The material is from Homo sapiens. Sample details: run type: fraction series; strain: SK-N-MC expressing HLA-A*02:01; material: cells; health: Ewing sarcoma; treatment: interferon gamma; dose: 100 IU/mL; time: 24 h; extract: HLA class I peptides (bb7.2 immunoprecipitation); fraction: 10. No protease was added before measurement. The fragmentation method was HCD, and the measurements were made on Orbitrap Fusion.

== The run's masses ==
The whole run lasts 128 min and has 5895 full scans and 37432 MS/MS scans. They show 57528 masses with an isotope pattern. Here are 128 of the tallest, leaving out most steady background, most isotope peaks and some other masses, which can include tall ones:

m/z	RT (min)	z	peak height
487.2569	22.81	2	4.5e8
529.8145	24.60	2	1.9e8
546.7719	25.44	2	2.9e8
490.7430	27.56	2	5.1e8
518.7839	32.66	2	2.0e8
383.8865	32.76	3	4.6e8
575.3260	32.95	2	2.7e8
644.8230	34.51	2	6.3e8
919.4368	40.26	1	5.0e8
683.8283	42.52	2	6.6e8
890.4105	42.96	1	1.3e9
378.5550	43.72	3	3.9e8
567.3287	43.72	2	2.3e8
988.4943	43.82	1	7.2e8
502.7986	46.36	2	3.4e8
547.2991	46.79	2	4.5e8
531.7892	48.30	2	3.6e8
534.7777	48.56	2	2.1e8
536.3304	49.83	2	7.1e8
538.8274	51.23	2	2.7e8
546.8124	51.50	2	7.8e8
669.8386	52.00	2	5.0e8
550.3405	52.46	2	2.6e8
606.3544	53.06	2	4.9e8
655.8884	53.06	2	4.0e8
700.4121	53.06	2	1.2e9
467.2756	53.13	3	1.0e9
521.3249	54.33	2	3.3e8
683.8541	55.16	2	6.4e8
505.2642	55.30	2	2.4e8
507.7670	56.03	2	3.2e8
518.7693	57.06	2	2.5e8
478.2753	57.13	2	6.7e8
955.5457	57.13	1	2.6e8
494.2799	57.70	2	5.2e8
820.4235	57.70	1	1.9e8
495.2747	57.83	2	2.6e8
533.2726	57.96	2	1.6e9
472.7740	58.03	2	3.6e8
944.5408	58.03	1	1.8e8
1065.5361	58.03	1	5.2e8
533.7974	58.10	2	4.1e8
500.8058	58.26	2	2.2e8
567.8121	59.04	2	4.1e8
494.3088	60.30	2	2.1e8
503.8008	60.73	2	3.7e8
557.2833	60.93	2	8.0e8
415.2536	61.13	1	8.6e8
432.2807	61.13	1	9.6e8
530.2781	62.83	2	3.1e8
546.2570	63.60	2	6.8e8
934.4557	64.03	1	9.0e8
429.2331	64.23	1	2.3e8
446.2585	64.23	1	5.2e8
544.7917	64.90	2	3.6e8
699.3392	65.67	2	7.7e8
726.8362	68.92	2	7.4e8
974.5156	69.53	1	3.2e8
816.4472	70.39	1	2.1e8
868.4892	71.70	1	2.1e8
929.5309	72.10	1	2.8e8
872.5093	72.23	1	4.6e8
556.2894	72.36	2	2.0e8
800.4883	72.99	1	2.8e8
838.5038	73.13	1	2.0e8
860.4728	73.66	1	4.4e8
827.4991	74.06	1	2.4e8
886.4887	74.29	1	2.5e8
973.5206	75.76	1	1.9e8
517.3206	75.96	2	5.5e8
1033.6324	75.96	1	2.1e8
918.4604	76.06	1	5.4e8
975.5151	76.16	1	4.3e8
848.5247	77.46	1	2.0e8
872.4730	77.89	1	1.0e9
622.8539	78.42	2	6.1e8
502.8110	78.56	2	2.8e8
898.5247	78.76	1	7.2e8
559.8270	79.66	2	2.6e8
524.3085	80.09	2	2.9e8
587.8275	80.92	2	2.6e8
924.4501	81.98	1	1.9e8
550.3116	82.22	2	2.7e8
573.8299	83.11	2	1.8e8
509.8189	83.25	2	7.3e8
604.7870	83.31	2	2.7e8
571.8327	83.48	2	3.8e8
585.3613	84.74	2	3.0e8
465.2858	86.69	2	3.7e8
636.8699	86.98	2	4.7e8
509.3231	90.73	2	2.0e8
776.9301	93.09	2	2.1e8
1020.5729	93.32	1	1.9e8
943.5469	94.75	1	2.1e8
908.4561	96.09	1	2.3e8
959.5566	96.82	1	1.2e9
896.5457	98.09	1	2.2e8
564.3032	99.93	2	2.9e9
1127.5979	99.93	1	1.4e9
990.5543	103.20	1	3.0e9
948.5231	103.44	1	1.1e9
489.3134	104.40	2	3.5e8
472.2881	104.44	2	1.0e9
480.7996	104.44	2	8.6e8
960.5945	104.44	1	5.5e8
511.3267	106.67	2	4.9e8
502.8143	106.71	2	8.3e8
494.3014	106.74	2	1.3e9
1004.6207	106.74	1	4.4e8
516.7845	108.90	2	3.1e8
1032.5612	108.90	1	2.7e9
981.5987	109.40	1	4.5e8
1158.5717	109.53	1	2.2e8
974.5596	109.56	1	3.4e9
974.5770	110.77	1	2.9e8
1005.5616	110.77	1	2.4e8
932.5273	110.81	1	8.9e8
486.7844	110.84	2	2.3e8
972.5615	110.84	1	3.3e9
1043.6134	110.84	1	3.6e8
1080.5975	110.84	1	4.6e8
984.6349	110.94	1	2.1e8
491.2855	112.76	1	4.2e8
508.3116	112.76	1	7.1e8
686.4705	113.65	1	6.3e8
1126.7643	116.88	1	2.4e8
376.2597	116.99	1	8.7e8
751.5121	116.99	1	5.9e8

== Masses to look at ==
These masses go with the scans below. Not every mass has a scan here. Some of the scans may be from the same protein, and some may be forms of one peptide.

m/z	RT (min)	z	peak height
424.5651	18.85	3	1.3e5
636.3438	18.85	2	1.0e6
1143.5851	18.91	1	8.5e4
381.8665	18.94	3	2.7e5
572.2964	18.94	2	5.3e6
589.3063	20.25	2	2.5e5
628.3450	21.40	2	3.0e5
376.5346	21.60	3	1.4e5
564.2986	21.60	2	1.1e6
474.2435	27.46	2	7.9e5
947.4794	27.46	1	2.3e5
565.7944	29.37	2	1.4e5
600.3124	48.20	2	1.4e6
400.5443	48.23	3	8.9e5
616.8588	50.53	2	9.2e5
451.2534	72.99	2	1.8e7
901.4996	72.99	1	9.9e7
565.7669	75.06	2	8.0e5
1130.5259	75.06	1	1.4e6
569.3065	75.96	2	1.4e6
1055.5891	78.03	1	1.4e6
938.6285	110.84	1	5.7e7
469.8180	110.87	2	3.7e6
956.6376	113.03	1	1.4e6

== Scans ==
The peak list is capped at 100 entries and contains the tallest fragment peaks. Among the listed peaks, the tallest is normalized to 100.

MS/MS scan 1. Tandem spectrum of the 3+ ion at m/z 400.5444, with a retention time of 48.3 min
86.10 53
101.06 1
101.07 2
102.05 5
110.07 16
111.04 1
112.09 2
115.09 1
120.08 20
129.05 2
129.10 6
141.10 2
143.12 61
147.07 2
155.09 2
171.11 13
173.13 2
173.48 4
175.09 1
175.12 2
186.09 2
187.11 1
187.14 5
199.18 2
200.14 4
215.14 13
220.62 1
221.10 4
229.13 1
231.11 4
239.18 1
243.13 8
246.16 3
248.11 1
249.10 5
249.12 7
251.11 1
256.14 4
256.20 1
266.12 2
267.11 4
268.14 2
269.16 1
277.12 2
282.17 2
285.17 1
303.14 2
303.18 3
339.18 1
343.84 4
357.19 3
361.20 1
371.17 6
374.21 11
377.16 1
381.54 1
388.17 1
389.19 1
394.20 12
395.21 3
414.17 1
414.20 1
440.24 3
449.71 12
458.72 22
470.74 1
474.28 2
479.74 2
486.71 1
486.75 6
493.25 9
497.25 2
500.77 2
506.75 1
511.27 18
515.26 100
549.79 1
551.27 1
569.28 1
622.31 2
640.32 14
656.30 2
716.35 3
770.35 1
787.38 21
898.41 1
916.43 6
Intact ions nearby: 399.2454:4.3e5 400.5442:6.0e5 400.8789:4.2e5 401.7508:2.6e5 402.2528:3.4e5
What each peak is: 246.16 = y(2) +RA, 374.21 = y(3) +Q, 511.27 = y(4) +H, 256.14 = y(4)++, 640.32 = y(5) +E, 787.38 = y(6) +F, 394.20 = y(6)++, 916.43 = y(7) +E, 458.72 = y(7)++, 515.26 = y(8)++ +L, 343.84 = y(8)+++, 381.54 = y(9)+++ +L, 171.11 = b(2) +GL, 229.13 = y(2)-NH3, 357.19 = y(3)-NH3, 622.31 = y(5)-H2O, 770.35 = y(6)-NH3, 898.41 = y(7)-H2O, 449.71 = y(7)-H2O++, 506.75 = y(8)-NH3++, 143.12 = a(2), 256.20 = a(3), 215.14 = internal LE-CO, 243.13 = internal LE, 249.10 = internal EH-H2O, 249.12 = internal EF-CO, 266.12 = internal HQ, 267.11 = internal EH, 277.12 = internal EF, 285.17 = internal QR, 414.17 = internal FEH, 551.27 = internal EHQR, 86.10 = imm. L/I, 101.07 = imm. Q, 102.05 = imm. E, 110.07 = imm. H, 112.09 = imm. R-NH3, 120.08 = imm. F
ID: GLLEFEHQRA (0.99)

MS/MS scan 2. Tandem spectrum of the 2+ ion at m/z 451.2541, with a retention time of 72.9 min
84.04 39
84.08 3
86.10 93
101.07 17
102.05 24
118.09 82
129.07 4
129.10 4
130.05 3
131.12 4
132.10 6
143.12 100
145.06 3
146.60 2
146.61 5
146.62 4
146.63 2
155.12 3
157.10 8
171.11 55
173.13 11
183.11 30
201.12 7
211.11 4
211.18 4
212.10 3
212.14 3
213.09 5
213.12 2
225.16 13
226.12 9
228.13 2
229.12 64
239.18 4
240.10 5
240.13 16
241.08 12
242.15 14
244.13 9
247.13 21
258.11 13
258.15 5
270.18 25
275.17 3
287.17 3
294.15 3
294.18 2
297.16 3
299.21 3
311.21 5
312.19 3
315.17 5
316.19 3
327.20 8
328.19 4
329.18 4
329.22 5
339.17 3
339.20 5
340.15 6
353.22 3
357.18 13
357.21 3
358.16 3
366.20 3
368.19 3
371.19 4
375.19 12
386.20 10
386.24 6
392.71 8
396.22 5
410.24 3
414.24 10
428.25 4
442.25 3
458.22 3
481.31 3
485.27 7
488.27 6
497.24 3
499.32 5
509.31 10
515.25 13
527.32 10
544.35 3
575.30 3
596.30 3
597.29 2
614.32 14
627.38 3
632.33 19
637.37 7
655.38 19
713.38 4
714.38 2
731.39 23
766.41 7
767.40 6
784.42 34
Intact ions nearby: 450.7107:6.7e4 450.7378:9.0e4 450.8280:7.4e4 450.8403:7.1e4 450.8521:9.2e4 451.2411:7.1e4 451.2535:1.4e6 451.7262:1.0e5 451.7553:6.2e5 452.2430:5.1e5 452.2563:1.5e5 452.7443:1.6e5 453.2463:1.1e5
What each peak is: 118.09 = y(1) +V, 247.13 = y(2) +E, 375.19 = y(3) +Q, 488.27 = y(4) +L, 575.30 = y(5) +S, 632.33 = y(6) +G, 731.39 = y(7) +V, 171.11 = b(2) +GL, 270.18 = b(3) +V, 327.20 = b(4) +G, 414.24 = b(5) +S, 527.32 = b(6) +L, 655.38 = b(7) +Q, 784.42 = b(8) +E, 229.12 = y(2)-H2O, 357.18 = y(3)-H2O, 358.16 = y(3)-NH3, 614.32 = y(6)-H2O, 713.38 = y(7)-H2O, 396.22 = b(5)-H2O, 509.31 = b(6)-H2O, 637.37 = b(7)-H2O, 766.41 = b(8)-H2O, 767.40 = b(8)-NH3, 143.12 = a(2), 299.21 = a(4), 386.24 = a(5), 499.32 = a(6), 627.38 = a(7), 442.25 = parent-H2O++, 129.10 = internal VG-CO, 145.06 = internal GS, 157.10 = internal VG, 173.13 = internal SL-CO, 183.11 = internal SL-H2O, 201.12 = internal SL, 226.12 = internal VGS-H2O, 240.10 = internal QE-H2O, 240.13 = internal GSL-H2O, 242.15 = internal LQ, 244.13 = internal VGS, 258.11 = internal QE, 258.15 = internal GSL, 329.18 = internal SLQ, 357.21 = internal LVGS, 371.19 = internal LQE, 386.20 = internal GSLQ, 458.22 = internal SLQE, 84.04 = imm. E-H2O, 86.10 = imm. L/I, 101.07 = imm. Q, 102.05 = imm. E
ID: GLVGSLQEV (0.99)

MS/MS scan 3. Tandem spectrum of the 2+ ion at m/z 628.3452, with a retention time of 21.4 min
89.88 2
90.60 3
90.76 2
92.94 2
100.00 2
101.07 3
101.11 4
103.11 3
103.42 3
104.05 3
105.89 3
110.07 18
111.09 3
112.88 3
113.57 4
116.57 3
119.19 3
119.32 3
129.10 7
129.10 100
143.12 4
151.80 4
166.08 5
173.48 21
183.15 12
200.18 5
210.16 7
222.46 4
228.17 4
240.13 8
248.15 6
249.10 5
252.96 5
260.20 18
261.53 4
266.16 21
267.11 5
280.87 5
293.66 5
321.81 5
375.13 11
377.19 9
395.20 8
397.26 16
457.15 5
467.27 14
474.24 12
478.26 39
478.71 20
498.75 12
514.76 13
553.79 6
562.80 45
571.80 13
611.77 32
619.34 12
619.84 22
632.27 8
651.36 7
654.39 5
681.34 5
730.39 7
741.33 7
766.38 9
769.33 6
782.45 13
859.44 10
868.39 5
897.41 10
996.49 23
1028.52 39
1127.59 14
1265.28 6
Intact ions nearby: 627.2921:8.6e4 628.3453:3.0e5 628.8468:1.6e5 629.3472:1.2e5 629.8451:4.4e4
What each peak is: 260.20 = y(2) +KL, 397.26 = y(3) +H, 654.39 = y(5) +KE, 782.45 = y(6) +Q, 1028.52 = y(8) +MD, 514.76 = y(8)++, 1127.59 = y(9) +V, 228.17 = b(2) +KV, 474.24 = b(4) +MD, 730.39 = b(6) +QK, 859.44 = b(7) +E, 996.49 = b(8) +H, 498.75 = b(8)++, 562.80 = b(9)++ +K, 210.16 = b(2)-H2O, 553.79 = b(9)-H2O++, 101.11 = a(1), 200.18 = a(2), 619.34 = parent-H2O++, 619.84 = parent-NH3++, 375.13 = internal MDQ, 377.19 = internal KEH-H2O, 395.20 = internal KEH, 101.07 = imm. Q, 104.05 = imm. M, 110.07 = imm. H
ID: KVMDQKEHKL (0.99)

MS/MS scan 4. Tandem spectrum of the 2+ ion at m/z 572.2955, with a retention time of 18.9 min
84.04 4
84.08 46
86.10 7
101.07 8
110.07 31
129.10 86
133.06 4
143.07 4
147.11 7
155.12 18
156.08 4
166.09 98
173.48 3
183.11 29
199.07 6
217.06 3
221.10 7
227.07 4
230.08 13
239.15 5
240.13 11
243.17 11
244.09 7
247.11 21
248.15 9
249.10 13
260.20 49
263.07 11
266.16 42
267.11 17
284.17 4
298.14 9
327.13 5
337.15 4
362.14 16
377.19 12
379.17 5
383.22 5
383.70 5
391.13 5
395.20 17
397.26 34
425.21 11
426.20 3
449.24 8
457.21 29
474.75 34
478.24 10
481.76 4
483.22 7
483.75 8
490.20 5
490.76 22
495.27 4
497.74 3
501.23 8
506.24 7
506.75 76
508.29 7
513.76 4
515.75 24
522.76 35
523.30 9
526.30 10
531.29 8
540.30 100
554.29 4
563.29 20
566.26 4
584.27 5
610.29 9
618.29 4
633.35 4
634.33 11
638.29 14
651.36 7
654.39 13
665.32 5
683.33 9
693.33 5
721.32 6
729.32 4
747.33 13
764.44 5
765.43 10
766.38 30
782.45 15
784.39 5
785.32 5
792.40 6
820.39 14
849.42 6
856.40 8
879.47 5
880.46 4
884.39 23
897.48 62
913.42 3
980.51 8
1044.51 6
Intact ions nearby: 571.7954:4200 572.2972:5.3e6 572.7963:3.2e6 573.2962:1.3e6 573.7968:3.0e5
Against scan 3, this peptide measures about 112.10 Da lighter. The peaks in common include scan 3's y(2), y(3), y(5) and y(6). Moved by the same mass, divided by the ion's charge: scan 3's b(4) to 362.14 (b(3) here), b(6) to 618.29 (b(5) here), b(7) to 747.33 (b(6) here), b(8) to 884.39 (b(7) here), b(9)++ to 506.75 (b(8)++ here).
What each peak is: 260.20 = y(2) +KL, 397.26 = y(3) +H, 526.30 = y(4) +E, 654.39 = y(5) +K, 782.45 = y(6) +Q, 897.48 = y(7) +D, 449.24 = y(7)++, 1044.51 = y(8) +M[+15.9949], 522.76 = y(8)++, 247.11 = b(2) +VM[+15.9949], 362.14 = b(3) +D, 490.20 = b(4) +Q, 618.29 = b(5) +K, 747.33 = b(6) +E, 884.39 = b(7) +H, 506.75 = b(8)++ +K, 243.17 = y(2)-NH3, 508.29 = y(4)-H2O, 764.44 = y(6)-H2O, 765.43 = y(6)-NH3, 383.22 = y(6)-NH3++, 879.47 = y(7)-H2O, 880.46 = y(7)-NH3, 980.51 = y(8)-CH4SO, 490.76 = y(8)-CH4SO++, 513.76 = y(8)-H2O++, 183.11 = b(2)-CH4SO, 298.14 = b(3)-CH4SO, 426.20 = b(4)-CH4SO, 554.29 = b(5)-CH4SO, 683.33 = b(6)-CH4SO, 729.32 = b(6)-H2O, 820.39 = b(7)-CH4SO, 497.74 = b(8)-H2O++, 856.40 = a(7), 540.30 = parent-CH4SO++, 563.29 = parent-H2O++, 377.19 = internal KEH-H2O, 391.13 = internal M[+15.9949]DQ, 395.20 = internal KEH, 501.23 = internal DQKE, 523.30 = internal KEHK, 84.04 = imm. E-H2O, 84.08 = imm. K-NH3, 86.10 = imm. L/I, 101.07 = imm. Q, 110.07 = imm. H
ID: VM[+15.9949]DQKEHKL (0.99)

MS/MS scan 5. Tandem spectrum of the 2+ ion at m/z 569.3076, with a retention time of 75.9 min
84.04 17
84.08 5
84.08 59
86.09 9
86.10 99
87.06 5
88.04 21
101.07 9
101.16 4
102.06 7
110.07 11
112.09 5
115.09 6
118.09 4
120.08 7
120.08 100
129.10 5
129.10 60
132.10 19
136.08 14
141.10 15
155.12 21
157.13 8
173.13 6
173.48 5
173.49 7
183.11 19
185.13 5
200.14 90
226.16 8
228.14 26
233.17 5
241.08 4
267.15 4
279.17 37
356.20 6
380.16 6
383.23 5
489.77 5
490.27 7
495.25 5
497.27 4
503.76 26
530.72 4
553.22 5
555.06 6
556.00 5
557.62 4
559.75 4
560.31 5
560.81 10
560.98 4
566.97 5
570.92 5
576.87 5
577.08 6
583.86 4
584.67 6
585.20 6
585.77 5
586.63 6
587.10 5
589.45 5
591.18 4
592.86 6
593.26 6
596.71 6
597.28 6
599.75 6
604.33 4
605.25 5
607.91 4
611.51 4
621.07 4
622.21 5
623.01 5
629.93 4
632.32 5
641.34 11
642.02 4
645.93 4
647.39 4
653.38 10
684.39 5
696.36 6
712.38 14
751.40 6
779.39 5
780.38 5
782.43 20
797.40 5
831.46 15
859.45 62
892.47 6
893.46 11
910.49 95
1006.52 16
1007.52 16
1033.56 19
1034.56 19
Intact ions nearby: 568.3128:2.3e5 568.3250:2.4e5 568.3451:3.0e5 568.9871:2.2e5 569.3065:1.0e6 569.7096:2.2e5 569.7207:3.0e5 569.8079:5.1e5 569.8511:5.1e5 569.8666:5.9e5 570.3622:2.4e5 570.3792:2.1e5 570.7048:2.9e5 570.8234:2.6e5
What each peak is: 132.10 = y(1) +L, 279.17 = y(2) +F, 653.38 = y(5) +RAF, 782.43 = y(6) +E, 910.49 = y(7) +Q, 228.14 = b(2) +NI, 356.20 = b(3) +Q, 641.34 = b(5) +ER, 712.38 = b(6) +A, 859.45 = b(7) +F, 1006.52 = b(8) +F, 503.76 = b(8)++, 892.47 = y(7)-H2O, 893.46 = y(7)-NH3, 495.25 = b(8)-NH3++, 87.06 = a(1), 200.14 = a(2), 684.39 = a(6), 831.46 = a(7), 560.31 = parent-H2O++, 84.04 = imm. E-H2O, 86.10 = imm. L/I, 101.07 = imm. Q, 102.06 = imm. E, 112.09 = imm. R-NH3, 120.08 = imm. F, 1007.52 = b(8) isotope
ID: NIQERAFFL (0.99)

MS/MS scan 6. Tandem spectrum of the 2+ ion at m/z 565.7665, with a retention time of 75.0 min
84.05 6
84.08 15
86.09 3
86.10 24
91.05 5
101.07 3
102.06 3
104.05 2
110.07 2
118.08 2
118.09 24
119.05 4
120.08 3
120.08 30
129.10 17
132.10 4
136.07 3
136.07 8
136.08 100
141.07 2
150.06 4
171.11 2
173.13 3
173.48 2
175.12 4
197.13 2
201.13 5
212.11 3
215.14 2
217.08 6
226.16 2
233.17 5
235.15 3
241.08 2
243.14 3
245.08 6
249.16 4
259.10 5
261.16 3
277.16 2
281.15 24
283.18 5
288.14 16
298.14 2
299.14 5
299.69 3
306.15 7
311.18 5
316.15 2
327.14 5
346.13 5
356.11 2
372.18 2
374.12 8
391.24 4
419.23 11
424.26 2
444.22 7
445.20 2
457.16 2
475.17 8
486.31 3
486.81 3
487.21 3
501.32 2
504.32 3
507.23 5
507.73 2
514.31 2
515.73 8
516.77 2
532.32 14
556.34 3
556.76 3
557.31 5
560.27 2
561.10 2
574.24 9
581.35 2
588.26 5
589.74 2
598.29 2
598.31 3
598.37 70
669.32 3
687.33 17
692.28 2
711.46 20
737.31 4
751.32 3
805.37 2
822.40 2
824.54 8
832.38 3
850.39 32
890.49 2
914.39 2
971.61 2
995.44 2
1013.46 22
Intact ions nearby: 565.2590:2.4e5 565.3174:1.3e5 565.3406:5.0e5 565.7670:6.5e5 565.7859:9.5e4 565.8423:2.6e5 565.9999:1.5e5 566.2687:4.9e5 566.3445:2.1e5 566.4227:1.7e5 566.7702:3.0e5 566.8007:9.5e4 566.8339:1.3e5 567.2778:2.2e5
What each peak is: 118.09 = y(1) +V, 281.15 = y(2) +Y, 444.22 = y(3) +Y, 201.13 = b(2) +VT, 316.15 = b(3) +D, 445.20 = b(4) +E, 574.24 = b(5) +E, 687.33 = b(6) +I, 850.39 = b(7) +Y, 1013.46 = b(8) +Y, 298.14 = b(3)-H2O, 669.32 = b(6)-H2O, 832.38 = b(7)-H2O, 995.44 = b(8)-H2O, 173.13 = a(2), 822.40 = a(7), 556.76 = parent-H2O++, 346.13 = internal TDE, 356.11 = internal DEE-H2O, 372.18 = internal EEI, 374.12 = internal DEE, 475.17 = internal TDEE, 487.21 = internal DEEI, 84.05 = imm. E-H2O, 86.10 = imm. L/I, 102.06 = imm. E, 136.08 = imm. Y
ID: VTDEEIYYV (0.99)

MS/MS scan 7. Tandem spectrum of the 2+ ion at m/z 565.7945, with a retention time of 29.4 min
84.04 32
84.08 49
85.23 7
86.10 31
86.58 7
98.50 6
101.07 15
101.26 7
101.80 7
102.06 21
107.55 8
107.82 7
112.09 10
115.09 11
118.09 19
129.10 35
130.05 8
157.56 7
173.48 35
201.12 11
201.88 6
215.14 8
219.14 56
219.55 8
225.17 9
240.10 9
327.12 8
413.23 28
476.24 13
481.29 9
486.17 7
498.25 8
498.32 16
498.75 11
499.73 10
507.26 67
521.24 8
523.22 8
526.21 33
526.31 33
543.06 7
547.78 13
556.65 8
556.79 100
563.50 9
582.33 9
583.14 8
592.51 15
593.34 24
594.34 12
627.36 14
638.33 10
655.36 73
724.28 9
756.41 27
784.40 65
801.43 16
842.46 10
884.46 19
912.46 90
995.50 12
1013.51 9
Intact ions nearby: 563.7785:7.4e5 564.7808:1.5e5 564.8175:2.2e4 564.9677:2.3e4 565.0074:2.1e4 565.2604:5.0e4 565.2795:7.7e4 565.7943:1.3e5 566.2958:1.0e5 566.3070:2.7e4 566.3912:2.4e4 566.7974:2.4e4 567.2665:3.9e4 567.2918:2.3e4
What each peak is: 118.09 = y(1) +V, 219.14 = y(2) +T, 476.24 = y(4) +EQ, 413.23 = b(3) +RQQ, 526.31 = b(4) +L, 655.36 = b(5) +E, 784.40 = b(6) +E, 912.46 = b(7) +Q, 1013.51 = b(8) +T, 507.26 = b(8)++, 201.12 = y(2)-H2O, 638.33 = b(5)-NH3, 995.50 = b(8)-H2O, 498.25 = b(8)-H2O++, 498.32 = a(4), 627.36 = a(5), 756.41 = a(6), 884.46 = a(7), 556.79 = parent-H2O++, 84.04 = imm. E-H2O, 86.10 = imm. L/I, 101.07 = imm. Q, 102.06 = imm. E, 112.09 = imm. R-NH3
ID: RQQLEEQTV (0.99)

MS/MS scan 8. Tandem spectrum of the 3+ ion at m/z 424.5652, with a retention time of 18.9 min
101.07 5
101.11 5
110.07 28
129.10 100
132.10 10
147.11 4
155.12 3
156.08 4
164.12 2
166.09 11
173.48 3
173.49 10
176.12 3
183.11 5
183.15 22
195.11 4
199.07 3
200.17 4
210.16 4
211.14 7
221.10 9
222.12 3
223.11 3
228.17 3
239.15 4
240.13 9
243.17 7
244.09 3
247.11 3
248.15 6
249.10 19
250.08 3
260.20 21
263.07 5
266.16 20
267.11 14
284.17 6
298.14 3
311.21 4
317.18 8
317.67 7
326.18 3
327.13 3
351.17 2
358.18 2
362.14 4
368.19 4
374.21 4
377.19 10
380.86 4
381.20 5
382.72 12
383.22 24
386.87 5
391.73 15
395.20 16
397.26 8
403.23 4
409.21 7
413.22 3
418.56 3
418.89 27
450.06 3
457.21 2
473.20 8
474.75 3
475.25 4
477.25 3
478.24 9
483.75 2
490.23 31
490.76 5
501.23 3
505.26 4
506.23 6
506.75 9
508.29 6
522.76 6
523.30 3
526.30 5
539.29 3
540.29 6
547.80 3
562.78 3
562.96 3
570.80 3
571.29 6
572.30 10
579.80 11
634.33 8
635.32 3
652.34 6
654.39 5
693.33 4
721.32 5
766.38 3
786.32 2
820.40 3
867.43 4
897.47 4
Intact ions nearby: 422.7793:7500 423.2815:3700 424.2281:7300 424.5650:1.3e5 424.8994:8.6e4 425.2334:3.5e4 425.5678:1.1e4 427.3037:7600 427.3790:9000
Relative to scan 3, the neutral mass is about 16.00 Da heavier. Recurring here: scan 3's b(2), y(2), y(3) and y(5). Moved by the same mass, divided by the ion's charge: scan 3's b(4) to 490.23, b(8)++ to 506.75, b(9)++ to 570.80, y(8)++ to 522.76.
What each peak is: 132.10 = y(1) +L, 260.20 = y(2) +K, 397.26 = y(3) +H, 526.30 = y(4) +E, 654.39 = y(5) +K, 391.73 = y(6)++ +Q, 897.47 = y(7) +D, 522.76 = y(8)++ +M[+15.9949], 572.30 = y(9)++ +V, 228.17 = b(2) +KV, 490.23 = b(4) +M[+15.9949]D, 506.75 = b(8)++, 570.80 = b(9)++ +K, 243.17 = y(2)-NH3, 508.29 = y(4)-H2O, 382.72 = y(6)-H2O++, 383.22 = y(6)-NH3++, 490.76 = y(8)-CH4SO++, 540.29 = y(9)-CH4SO++, 210.16 = b(2)-H2O, 211.14 = b(2)-NH3, 311.21 = b(3)-CH4SO, 358.18 = b(3)-NH3, 473.20 = b(4)-NH3, 101.11 = a(1), 200.17 = a(2), 403.23 = parent-CH4SO+++, 418.56 = parent-H2O+++, 418.89 = parent-NH3+++, 362.14 = internal VM[+15.9949]D, 377.19 = internal KEH-H2O, 395.20 = internal KEH, 501.23 = internal DQKE, 523.30 = internal KEHK, 101.07 = imm. Q, 110.07 = imm. H
ID: KVM[+15.9949]DQKEHKL (0.99)

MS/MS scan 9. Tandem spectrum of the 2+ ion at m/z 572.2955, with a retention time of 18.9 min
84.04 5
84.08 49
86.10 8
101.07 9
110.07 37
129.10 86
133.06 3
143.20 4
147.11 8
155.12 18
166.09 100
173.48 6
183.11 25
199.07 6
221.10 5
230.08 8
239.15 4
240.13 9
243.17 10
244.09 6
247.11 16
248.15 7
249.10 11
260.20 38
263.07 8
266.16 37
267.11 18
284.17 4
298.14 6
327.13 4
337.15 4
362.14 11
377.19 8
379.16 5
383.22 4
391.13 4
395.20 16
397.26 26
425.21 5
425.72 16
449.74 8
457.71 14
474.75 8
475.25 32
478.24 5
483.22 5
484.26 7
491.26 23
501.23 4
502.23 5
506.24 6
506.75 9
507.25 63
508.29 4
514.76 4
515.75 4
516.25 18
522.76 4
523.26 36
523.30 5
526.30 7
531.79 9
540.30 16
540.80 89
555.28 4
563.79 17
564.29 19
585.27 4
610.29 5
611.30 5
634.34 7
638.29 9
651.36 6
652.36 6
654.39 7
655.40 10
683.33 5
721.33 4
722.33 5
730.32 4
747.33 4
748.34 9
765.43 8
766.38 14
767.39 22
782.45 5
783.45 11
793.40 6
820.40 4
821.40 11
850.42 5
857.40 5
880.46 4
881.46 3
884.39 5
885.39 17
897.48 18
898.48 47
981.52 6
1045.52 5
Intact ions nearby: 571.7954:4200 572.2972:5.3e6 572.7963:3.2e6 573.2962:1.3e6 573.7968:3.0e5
Same precursor as scan 4 and at about the same time. The peaks in common include that scan's b(8)++, y(2), y(3), y(4), y(5), y(6), y(7) and y(8)++.
What each peak is: 260.20 = y(2) +KL, 397.26 = y(3) +H, 526.30 = y(4) +E, 654.39 = y(5) +K, 782.45 = y(6) +Q, 897.48 = y(7) +D, 522.76 = y(8)++ +M[+15.9949], 247.11 = b(2) +VM[+15.9949], 362.14 = b(3) +D, 747.33 = b(6) +QKE, 884.39 = b(7) +H, 506.75 = b(8)++ +K, 243.17 = y(2)-NH3, 508.29 = y(4)-H2O, 383.22 = y(6)-NH3++, 183.11 = b(2)-CH4SO, 298.14 = b(3)-CH4SO, 683.33 = b(6)-CH4SO, 820.40 = b(7)-CH4SO, 540.30 = parent-CH4SO++, 84.04 = imm. E-H2O, 84.08 = imm. K-NH3, 86.10 = imm. L/I, 101.07 = imm. Q, 110.07 = imm. H
ID: VM[+15.9949]DQKEHKL (0.99)

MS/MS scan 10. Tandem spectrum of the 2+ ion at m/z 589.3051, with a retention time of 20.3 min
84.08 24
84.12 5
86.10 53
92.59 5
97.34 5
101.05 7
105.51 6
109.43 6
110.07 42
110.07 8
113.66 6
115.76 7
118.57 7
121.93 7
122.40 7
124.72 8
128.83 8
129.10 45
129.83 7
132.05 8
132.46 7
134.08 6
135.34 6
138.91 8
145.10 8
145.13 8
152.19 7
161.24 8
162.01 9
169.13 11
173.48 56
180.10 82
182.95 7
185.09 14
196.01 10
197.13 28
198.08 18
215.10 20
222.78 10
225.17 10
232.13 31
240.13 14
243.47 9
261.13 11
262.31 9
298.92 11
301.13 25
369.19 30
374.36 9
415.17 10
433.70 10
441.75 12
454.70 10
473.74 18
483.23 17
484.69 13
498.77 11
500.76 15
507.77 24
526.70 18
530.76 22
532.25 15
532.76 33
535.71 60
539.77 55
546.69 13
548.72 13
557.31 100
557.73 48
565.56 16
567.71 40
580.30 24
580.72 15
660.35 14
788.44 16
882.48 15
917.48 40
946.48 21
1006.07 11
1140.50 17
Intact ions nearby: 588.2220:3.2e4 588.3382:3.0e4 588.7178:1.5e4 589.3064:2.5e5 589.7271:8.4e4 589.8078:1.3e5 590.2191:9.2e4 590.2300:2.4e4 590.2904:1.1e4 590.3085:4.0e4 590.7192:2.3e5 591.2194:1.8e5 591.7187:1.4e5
What each peak is: 232.13 = y(2) +NV, 369.19 = y(3) +H, 532.25 = y(4) +Y, 660.35 = y(5) +K, 788.44 = y(6) +K, 917.48 = y(7) +E, 532.76 = y(8)++ +M[+15.9949], 261.13 = b(2) +IM[+15.9949], 946.48 = b(7), 473.74 = b(7)++, 530.76 = b(8)++ +N, 215.10 = y(2)-NH3, 500.76 = y(8)-CH4SO++, 197.13 = b(2)-CH4SO, 882.48 = b(7)-CH4SO, 557.31 = parent-CH4SO++, 580.30 = parent-H2O++, 415.17 = internal YHN, 84.08 = imm. K-NH3, 86.10 = imm. L/I, 110.07 = imm. H
ID: IM[+15.9949]EKKYHNV (0.99)

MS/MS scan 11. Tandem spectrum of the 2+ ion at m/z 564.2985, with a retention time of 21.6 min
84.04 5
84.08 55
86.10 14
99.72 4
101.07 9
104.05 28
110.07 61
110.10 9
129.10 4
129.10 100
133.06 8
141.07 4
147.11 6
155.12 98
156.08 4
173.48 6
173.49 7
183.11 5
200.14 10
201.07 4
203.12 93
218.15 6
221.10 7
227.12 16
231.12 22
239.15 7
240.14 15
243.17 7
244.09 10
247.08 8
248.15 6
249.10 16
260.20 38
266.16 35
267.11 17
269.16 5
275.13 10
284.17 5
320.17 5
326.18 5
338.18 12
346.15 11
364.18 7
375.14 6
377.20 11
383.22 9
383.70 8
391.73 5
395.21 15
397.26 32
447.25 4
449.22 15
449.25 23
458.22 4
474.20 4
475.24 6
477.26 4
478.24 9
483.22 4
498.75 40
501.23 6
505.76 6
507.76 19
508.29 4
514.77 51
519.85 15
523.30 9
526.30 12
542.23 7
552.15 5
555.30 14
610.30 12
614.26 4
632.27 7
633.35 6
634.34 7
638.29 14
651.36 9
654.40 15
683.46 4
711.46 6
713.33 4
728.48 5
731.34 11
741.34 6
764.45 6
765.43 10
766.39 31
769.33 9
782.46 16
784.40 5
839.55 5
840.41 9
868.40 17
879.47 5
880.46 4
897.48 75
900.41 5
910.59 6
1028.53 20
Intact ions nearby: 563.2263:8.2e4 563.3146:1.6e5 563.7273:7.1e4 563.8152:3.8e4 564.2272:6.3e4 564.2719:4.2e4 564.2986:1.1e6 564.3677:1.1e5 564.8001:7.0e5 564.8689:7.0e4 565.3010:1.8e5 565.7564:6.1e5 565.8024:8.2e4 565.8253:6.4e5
Against scan 4, this peptide measures about 15.99 Da lighter. Recurring here: that scan's y(2), y(3), y(4), y(5), y(6), y(7) and y(7)++. Moved by the same mass: scan 4's b(2) to 231.12, b(3) to 346.15, b(4) to 474.20, b(6) to 731.34, b(7) to 868.40.
What each peak is: 260.20 = y(2) +KL, 397.26 = y(3) +H, 526.30 = y(4) +E, 654.40 = y(5) +K, 782.46 = y(6) +Q, 391.73 = y(6)++, 897.48 = y(7) +D, 449.25 = y(7)++, 1028.53 = y(8) +M, 514.77 = y(8)++, 231.12 = b(2) +VM, 346.15 = b(3) +D, 474.20 = b(4) +Q, 731.34 = b(6) +KE, 868.40 = b(7) +H, 498.75 = b(8)++ +K, 243.17 = y(2)-NH3, 508.29 = y(4)-H2O, 764.45 = y(6)-H2O, 765.43 = y(6)-NH3, 383.22 = y(6)-NH3++, 879.47 = y(7)-H2O, 880.46 = y(7)-NH3, 505.76 = y(8)-H2O++, 713.33 = b(6)-H2O, 203.12 = a(2), 840.41 = a(7), 555.30 = parent-H2O++, 244.09 = internal DQ, 247.08 = internal MD, 249.10 = internal EH-H2O, 266.16 = internal HK, 267.11 = internal EH, 375.14 = internal MDQ, 377.20 = internal KEH-H2O, 395.21 = internal KEH, 501.23 = internal DQKE, 523.30 = internal KEHK, 84.04 = imm. E-H2O, 84.08 = imm. K-NH3, 86.10 = imm. L/I, 101.07 = imm. Q, 104.05 = imm. M, 110.07 = imm. H
ID: VMDQKEHKL (0.99)

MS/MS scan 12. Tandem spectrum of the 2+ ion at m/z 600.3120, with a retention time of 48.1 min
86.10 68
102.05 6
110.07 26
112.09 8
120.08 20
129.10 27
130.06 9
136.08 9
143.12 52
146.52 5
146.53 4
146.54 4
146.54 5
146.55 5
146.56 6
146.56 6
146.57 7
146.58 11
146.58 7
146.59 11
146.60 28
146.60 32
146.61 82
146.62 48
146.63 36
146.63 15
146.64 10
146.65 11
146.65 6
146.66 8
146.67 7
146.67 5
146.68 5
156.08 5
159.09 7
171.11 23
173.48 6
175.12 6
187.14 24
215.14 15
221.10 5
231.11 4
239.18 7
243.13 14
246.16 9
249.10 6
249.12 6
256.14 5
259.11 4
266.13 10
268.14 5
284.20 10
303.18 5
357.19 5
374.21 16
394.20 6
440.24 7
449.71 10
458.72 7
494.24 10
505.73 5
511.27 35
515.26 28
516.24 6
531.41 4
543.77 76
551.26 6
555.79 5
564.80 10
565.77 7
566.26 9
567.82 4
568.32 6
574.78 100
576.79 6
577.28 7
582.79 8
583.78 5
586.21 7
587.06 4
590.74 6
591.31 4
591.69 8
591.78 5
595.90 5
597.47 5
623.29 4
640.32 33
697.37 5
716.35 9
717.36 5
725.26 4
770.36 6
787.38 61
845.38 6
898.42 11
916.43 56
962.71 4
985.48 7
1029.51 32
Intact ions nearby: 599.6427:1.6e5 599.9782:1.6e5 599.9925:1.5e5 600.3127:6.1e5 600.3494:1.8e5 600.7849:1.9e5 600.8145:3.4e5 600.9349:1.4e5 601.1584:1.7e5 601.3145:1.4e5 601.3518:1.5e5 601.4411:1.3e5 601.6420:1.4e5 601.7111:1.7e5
Same neutral mass as scan 1, at another charge and at about the same time. Shared peaks include that scan's y(3), y(4), y(5), y(6), y(6)++, y(7), y(7)++ and y(8)++.
What each peak is: 246.16 = y(2) +RA, 374.21 = y(3) +Q, 511.27 = y(4) +H, 640.32 = y(5) +E, 787.38 = y(6) +F, 394.20 = y(6)++, 916.43 = y(7) +E, 458.72 = y(7)++, 1029.51 = y(8) +L, 515.26 = y(8)++, 171.11 = b(2) +GL, 284.20 = b(3) +L, 555.79 = b(9)++, 357.19 = y(3)-NH3, 494.24 = y(4)-NH3, 623.29 = y(5)-NH3, 770.36 = y(6)-NH3, 898.42 = y(7)-H2O, 449.71 = y(7)-H2O++, 143.12 = a(2), 591.31 = parent-H2O++, 86.10 = imm. L/I, 102.05 = imm. E, 110.07 = imm. H, 112.09 = imm. R-NH3, 120.08 = imm. F
ID: GLLEFEHQRA (0.99)

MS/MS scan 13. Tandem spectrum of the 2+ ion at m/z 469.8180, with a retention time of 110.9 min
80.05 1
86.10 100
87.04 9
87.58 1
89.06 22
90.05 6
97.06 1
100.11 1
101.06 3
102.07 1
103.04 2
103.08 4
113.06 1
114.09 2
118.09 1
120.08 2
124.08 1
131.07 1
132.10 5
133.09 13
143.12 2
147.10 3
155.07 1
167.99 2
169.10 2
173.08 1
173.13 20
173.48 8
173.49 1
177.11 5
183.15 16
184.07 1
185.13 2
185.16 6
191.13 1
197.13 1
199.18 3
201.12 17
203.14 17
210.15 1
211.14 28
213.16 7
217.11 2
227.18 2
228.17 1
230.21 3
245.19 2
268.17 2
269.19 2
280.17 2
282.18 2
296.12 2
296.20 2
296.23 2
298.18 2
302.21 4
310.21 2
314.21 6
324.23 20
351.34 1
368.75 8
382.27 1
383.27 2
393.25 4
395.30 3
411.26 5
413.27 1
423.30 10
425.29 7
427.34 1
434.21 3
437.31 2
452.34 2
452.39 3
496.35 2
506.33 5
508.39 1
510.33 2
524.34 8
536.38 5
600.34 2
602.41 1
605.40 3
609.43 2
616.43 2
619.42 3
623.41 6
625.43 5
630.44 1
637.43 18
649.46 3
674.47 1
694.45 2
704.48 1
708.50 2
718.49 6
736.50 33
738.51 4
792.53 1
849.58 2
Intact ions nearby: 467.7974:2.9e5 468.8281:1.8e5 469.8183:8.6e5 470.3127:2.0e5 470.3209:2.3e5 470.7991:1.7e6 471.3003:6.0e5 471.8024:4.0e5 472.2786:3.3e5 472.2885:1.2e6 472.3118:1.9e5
What each peak is: 90.05 = y(1) +A, 203.14 = y(2) +I, 302.21 = y(3) +V, 625.43 = y(6) +PLI, 738.51 = y(7) +L, 201.12 = b(2) +SL, 314.21 = b(3) +L, 411.26 = b(4) +P, 524.34 = b(5) +L, 637.43 = b(6) +I, 736.50 = b(7) +V, 849.58 = b(8) +I, 185.13 = y(2)-H2O, 296.20 = b(3)-H2O, 393.25 = b(4)-H2O, 506.33 = b(5)-H2O, 619.42 = b(6)-H2O, 718.49 = b(7)-H2O, 173.13 = a(2), 383.27 = a(4), 496.35 = a(5), 609.43 = a(6), 708.50 = a(7), 183.15 = internal LP-CO, 185.16 = internal IV-CO, 199.18 = internal LL-CO, 211.14 = internal LP, 213.16 = internal IV, 227.18 = internal LL, 324.23 = internal LLP, 423.30 = internal PLIV, 437.31 = internal LLPL, 536.38 = internal PLIVI, 86.10 = imm. L/I
ID: SLLPLIVIA (0.90)

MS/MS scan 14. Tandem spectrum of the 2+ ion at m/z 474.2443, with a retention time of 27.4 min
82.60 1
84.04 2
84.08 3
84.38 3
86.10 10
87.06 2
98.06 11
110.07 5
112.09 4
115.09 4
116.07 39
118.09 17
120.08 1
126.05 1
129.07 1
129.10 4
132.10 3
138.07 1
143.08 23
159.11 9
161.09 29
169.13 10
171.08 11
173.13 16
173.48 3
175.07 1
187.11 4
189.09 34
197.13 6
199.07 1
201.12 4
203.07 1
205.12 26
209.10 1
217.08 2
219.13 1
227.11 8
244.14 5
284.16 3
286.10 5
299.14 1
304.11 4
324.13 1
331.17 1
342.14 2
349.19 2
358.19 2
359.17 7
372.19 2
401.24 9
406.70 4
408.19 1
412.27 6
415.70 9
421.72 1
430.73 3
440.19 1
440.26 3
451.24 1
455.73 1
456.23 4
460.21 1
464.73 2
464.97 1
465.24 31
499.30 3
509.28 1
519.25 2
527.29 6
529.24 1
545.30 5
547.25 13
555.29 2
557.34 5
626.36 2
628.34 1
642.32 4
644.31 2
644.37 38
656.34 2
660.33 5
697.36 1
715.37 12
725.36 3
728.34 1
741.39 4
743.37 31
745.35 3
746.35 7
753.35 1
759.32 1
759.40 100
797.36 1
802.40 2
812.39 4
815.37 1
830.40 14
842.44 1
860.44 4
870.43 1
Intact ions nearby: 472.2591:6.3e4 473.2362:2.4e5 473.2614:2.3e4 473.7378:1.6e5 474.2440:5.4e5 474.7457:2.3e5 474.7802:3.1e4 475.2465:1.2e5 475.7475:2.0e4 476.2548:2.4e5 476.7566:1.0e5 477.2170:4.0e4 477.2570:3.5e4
What each peak is: 118.09 = y(1) +V, 205.12 = y(2) +S, 401.24 = y(4) +PV, 557.34 = y(5) +R, 644.37 = y(6) +S, 759.40 = y(7) +D, 860.44 = y(8) +T, 430.73 = y(8)++, 189.09 = b(2) +ST, 304.11 = b(3) +D, 547.25 = b(5) +SR, 743.37 = b(7) +PV, 372.19 = b(7)++, 830.40 = b(8) +S, 415.70 = b(8)++, 187.11 = y(2)-H2O, 626.36 = y(6)-H2O, 741.39 = y(7)-H2O, 842.44 = y(8)-H2O, 421.72 = y(8)-H2O++, 171.08 = b(2)-H2O, 286.10 = b(3)-H2O, 529.24 = b(5)-H2O, 725.36 = b(7)-H2O, 812.39 = b(8)-H2O, 406.70 = b(8)-H2O++, 161.09 = a(2), 519.25 = a(5), 715.37 = a(7), 802.40 = a(8), 465.24 = parent-H2O++, 169.13 = internal PV-CO, 175.07 = internal DS-CO, 197.13 = internal PV, 199.07 = internal TD-H2O, 203.07 = internal DS, 217.08 = internal TD, 244.14 = internal SR, 284.16 = internal PVS, 359.17 = internal DSR, 440.26 = internal SRPV, 460.21 = internal TDSR, 112.09 = imm. R-NH3
ID: STDSRPVSV (0.99)

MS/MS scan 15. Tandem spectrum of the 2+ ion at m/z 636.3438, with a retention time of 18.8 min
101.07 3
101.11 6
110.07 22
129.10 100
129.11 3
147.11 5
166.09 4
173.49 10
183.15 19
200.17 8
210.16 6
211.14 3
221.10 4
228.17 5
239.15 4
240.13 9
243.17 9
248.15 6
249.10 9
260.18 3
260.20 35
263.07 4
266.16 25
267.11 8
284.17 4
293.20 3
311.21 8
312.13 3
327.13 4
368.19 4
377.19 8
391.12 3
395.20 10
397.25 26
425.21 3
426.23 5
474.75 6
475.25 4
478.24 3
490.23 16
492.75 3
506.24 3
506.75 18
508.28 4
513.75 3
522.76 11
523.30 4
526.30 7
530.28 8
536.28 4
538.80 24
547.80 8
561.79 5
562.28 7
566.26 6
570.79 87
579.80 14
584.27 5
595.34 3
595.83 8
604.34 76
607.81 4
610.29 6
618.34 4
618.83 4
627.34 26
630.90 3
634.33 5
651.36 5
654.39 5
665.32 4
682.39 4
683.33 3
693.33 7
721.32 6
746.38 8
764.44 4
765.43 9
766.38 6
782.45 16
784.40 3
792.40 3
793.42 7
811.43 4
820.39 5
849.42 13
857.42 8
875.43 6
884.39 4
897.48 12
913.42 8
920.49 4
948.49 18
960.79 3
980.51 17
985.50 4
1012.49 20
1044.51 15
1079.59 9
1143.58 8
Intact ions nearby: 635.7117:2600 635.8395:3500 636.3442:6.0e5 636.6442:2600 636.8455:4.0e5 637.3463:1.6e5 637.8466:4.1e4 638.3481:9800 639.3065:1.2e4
Same neutral mass as scan 8, at another charge and at about the same time. Shared peaks include scan 8's b(8)++, b(9)++, y(2), y(3), y(4), y(5), y(7) and y(8)++.
What each peak is: 260.20 = y(2) +KL, 397.25 = y(3) +H, 526.30 = y(4) +E, 654.39 = y(5) +K, 782.45 = y(6) +Q, 897.48 = y(7) +D, 1044.51 = y(8) +M[+15.9949], 522.76 = y(8)++, 1143.58 = y(9) +V, 228.17 = b(2) +KV, 490.23 = b(4) +M[+15.9949]D, 746.38 = b(6) +QK, 875.43 = b(7) +E, 1012.49 = b(8) +H, 506.75 = b(8)++, 570.79 = b(9)++ +K, 243.17 = y(2)-NH3, 508.28 = y(4)-H2O, 764.44 = y(6)-H2O, 765.43 = y(6)-NH3, 980.51 = y(8)-CH4SO, 513.75 = y(8)-H2O++, 1079.59 = y(9)-CH4SO, 210.16 = b(2)-H2O, 211.14 = b(2)-NH3, 311.21 = b(3)-CH4SO, 426.23 = b(4)-CH4SO, 682.39 = b(6)-CH4SO, 811.43 = b(7)-CH4SO, 857.42 = b(7)-H2O, 948.49 = b(8)-CH4SO, 561.79 = b(9)-H2O++, 562.28 = b(9)-NH3++, 101.11 = a(1), 200.17 = a(2), 604.34 = parent-CH4SO++, 627.34 = parent-H2O++, 249.10 = internal EH-H2O, 263.07 = internal M[+15.9949]D, 266.16 = internal HK, 267.11 = internal EH, 377.19 = internal KEH-H2O, 391.12 = internal M[+15.9949]DQ, 395.20 = internal KEH, 523.30 = internal KEHK, 101.07 = imm. Q, 110.07 = imm. H
ID: KVM[+15.9949]DQKEHKL (0.99)

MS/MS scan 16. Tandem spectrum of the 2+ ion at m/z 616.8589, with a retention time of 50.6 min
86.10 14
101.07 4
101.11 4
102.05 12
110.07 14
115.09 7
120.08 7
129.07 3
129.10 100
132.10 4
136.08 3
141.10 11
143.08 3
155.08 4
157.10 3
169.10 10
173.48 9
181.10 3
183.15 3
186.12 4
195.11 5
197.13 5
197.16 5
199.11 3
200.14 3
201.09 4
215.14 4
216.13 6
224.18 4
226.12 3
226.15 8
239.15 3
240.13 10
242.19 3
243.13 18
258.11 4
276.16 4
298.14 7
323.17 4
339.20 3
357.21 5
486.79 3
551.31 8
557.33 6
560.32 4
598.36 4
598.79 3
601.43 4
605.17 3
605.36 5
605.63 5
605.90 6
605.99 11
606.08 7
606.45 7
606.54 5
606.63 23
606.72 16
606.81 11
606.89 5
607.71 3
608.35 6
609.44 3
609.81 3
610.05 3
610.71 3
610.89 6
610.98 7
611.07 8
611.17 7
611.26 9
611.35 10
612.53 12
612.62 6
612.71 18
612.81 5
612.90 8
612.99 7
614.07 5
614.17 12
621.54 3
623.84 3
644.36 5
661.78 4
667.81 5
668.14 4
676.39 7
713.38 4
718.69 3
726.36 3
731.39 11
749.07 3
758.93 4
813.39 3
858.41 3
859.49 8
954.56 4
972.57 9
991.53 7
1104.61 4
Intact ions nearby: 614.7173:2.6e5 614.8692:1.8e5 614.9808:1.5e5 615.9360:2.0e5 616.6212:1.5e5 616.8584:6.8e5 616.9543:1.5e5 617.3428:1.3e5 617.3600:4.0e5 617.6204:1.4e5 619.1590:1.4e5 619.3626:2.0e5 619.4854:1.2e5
What each peak is: 132.10 = y(1) +L, 676.39 = y(6), 991.53 = y(9) +DTV, 1104.61 = y(10) +L, 242.19 = b(2) +KL, 357.21 = b(3) +D, 557.33 = b(5) +TV, 644.36 = b(6) +S, 731.39 = b(7) +S, 859.49 = b(8) +K, 972.57 = b(9) +I, 486.79 = b(9)++, 551.31 = b(10)++ +E, 243.13 = y(2)-H2O, 224.18 = b(2)-H2O, 339.20 = b(3)-H2O, 713.38 = b(7)-H2O, 954.56 = b(9)-H2O, 101.11 = a(1), 608.35 = parent-NH3++, 86.10 = imm. L/I, 102.05 = imm. E
ID: KLDTVSSKIEL (0.99)

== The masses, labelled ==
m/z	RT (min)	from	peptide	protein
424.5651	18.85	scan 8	KVM[+15.9949]DQKEHKL	HNRNPD
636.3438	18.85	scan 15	KVM[+15.9949]DQKEHKL	HNRNPD
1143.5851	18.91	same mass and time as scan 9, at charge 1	VM[+15.9949]DQKEHKL	HNRNPD
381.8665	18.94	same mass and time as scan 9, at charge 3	VM[+15.9949]DQKEHKL	HNRNPD
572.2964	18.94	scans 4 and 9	VM[+15.9949]DQKEHKL	HNRNPD
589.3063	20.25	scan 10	IM[+15.9949]EKKYHNV	HNRNPD
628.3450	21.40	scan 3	KVMDQKEHKL	HNRNPD
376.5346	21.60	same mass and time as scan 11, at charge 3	VMDQKEHKL	HNRNPD
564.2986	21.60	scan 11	VMDQKEHKL	HNRNPD
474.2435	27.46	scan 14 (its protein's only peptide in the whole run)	STDSRPVSV	WDR20 (rests on one peptide)
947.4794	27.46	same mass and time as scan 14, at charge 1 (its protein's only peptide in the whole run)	STDSRPVSV	WDR20 (rests on one peptide)
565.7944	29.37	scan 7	RQQLEEQTV	RAD50
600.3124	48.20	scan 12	GLLEFEHQRA	GANAB
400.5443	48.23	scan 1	GLLEFEHQRA	GANAB
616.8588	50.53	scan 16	KLDTVSSKIEL	RAD50
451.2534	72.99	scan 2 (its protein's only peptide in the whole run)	GLVGSLQEV	ANAPC1 (rests on one peptide)
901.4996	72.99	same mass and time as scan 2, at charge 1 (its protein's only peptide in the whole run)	GLVGSLQEV	ANAPC1 (rests on one peptide)
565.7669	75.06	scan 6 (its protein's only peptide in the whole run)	VTDEEIYYV	PNISR (rests on one peptide)
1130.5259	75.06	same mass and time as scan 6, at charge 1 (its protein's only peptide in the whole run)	VTDEEIYYV	PNISR (rests on one peptide)
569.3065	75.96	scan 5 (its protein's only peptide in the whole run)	NIQERAFFL	PREX1 (rests on one peptide)
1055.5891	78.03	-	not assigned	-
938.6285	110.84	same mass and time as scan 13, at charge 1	SLLPLIVIA	-
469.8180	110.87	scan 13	SLLPLIVIA	-
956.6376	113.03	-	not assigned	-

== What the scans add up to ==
- Scans 3, 4, 8, 9, 10, 11 and 15: 3 peptides of Heterogeneous nuclear ribonucleoprotein D0 (HNRNPD, Q14103). These scans cover residues 153-162 and 239-247 of its 355 residues.
- Scans 7 and 16: 2 peptides of DNA repair protein RAD50 (RAD50, Q92878). These scans cover residues 838-848 and 884-892 of its 1312 residues.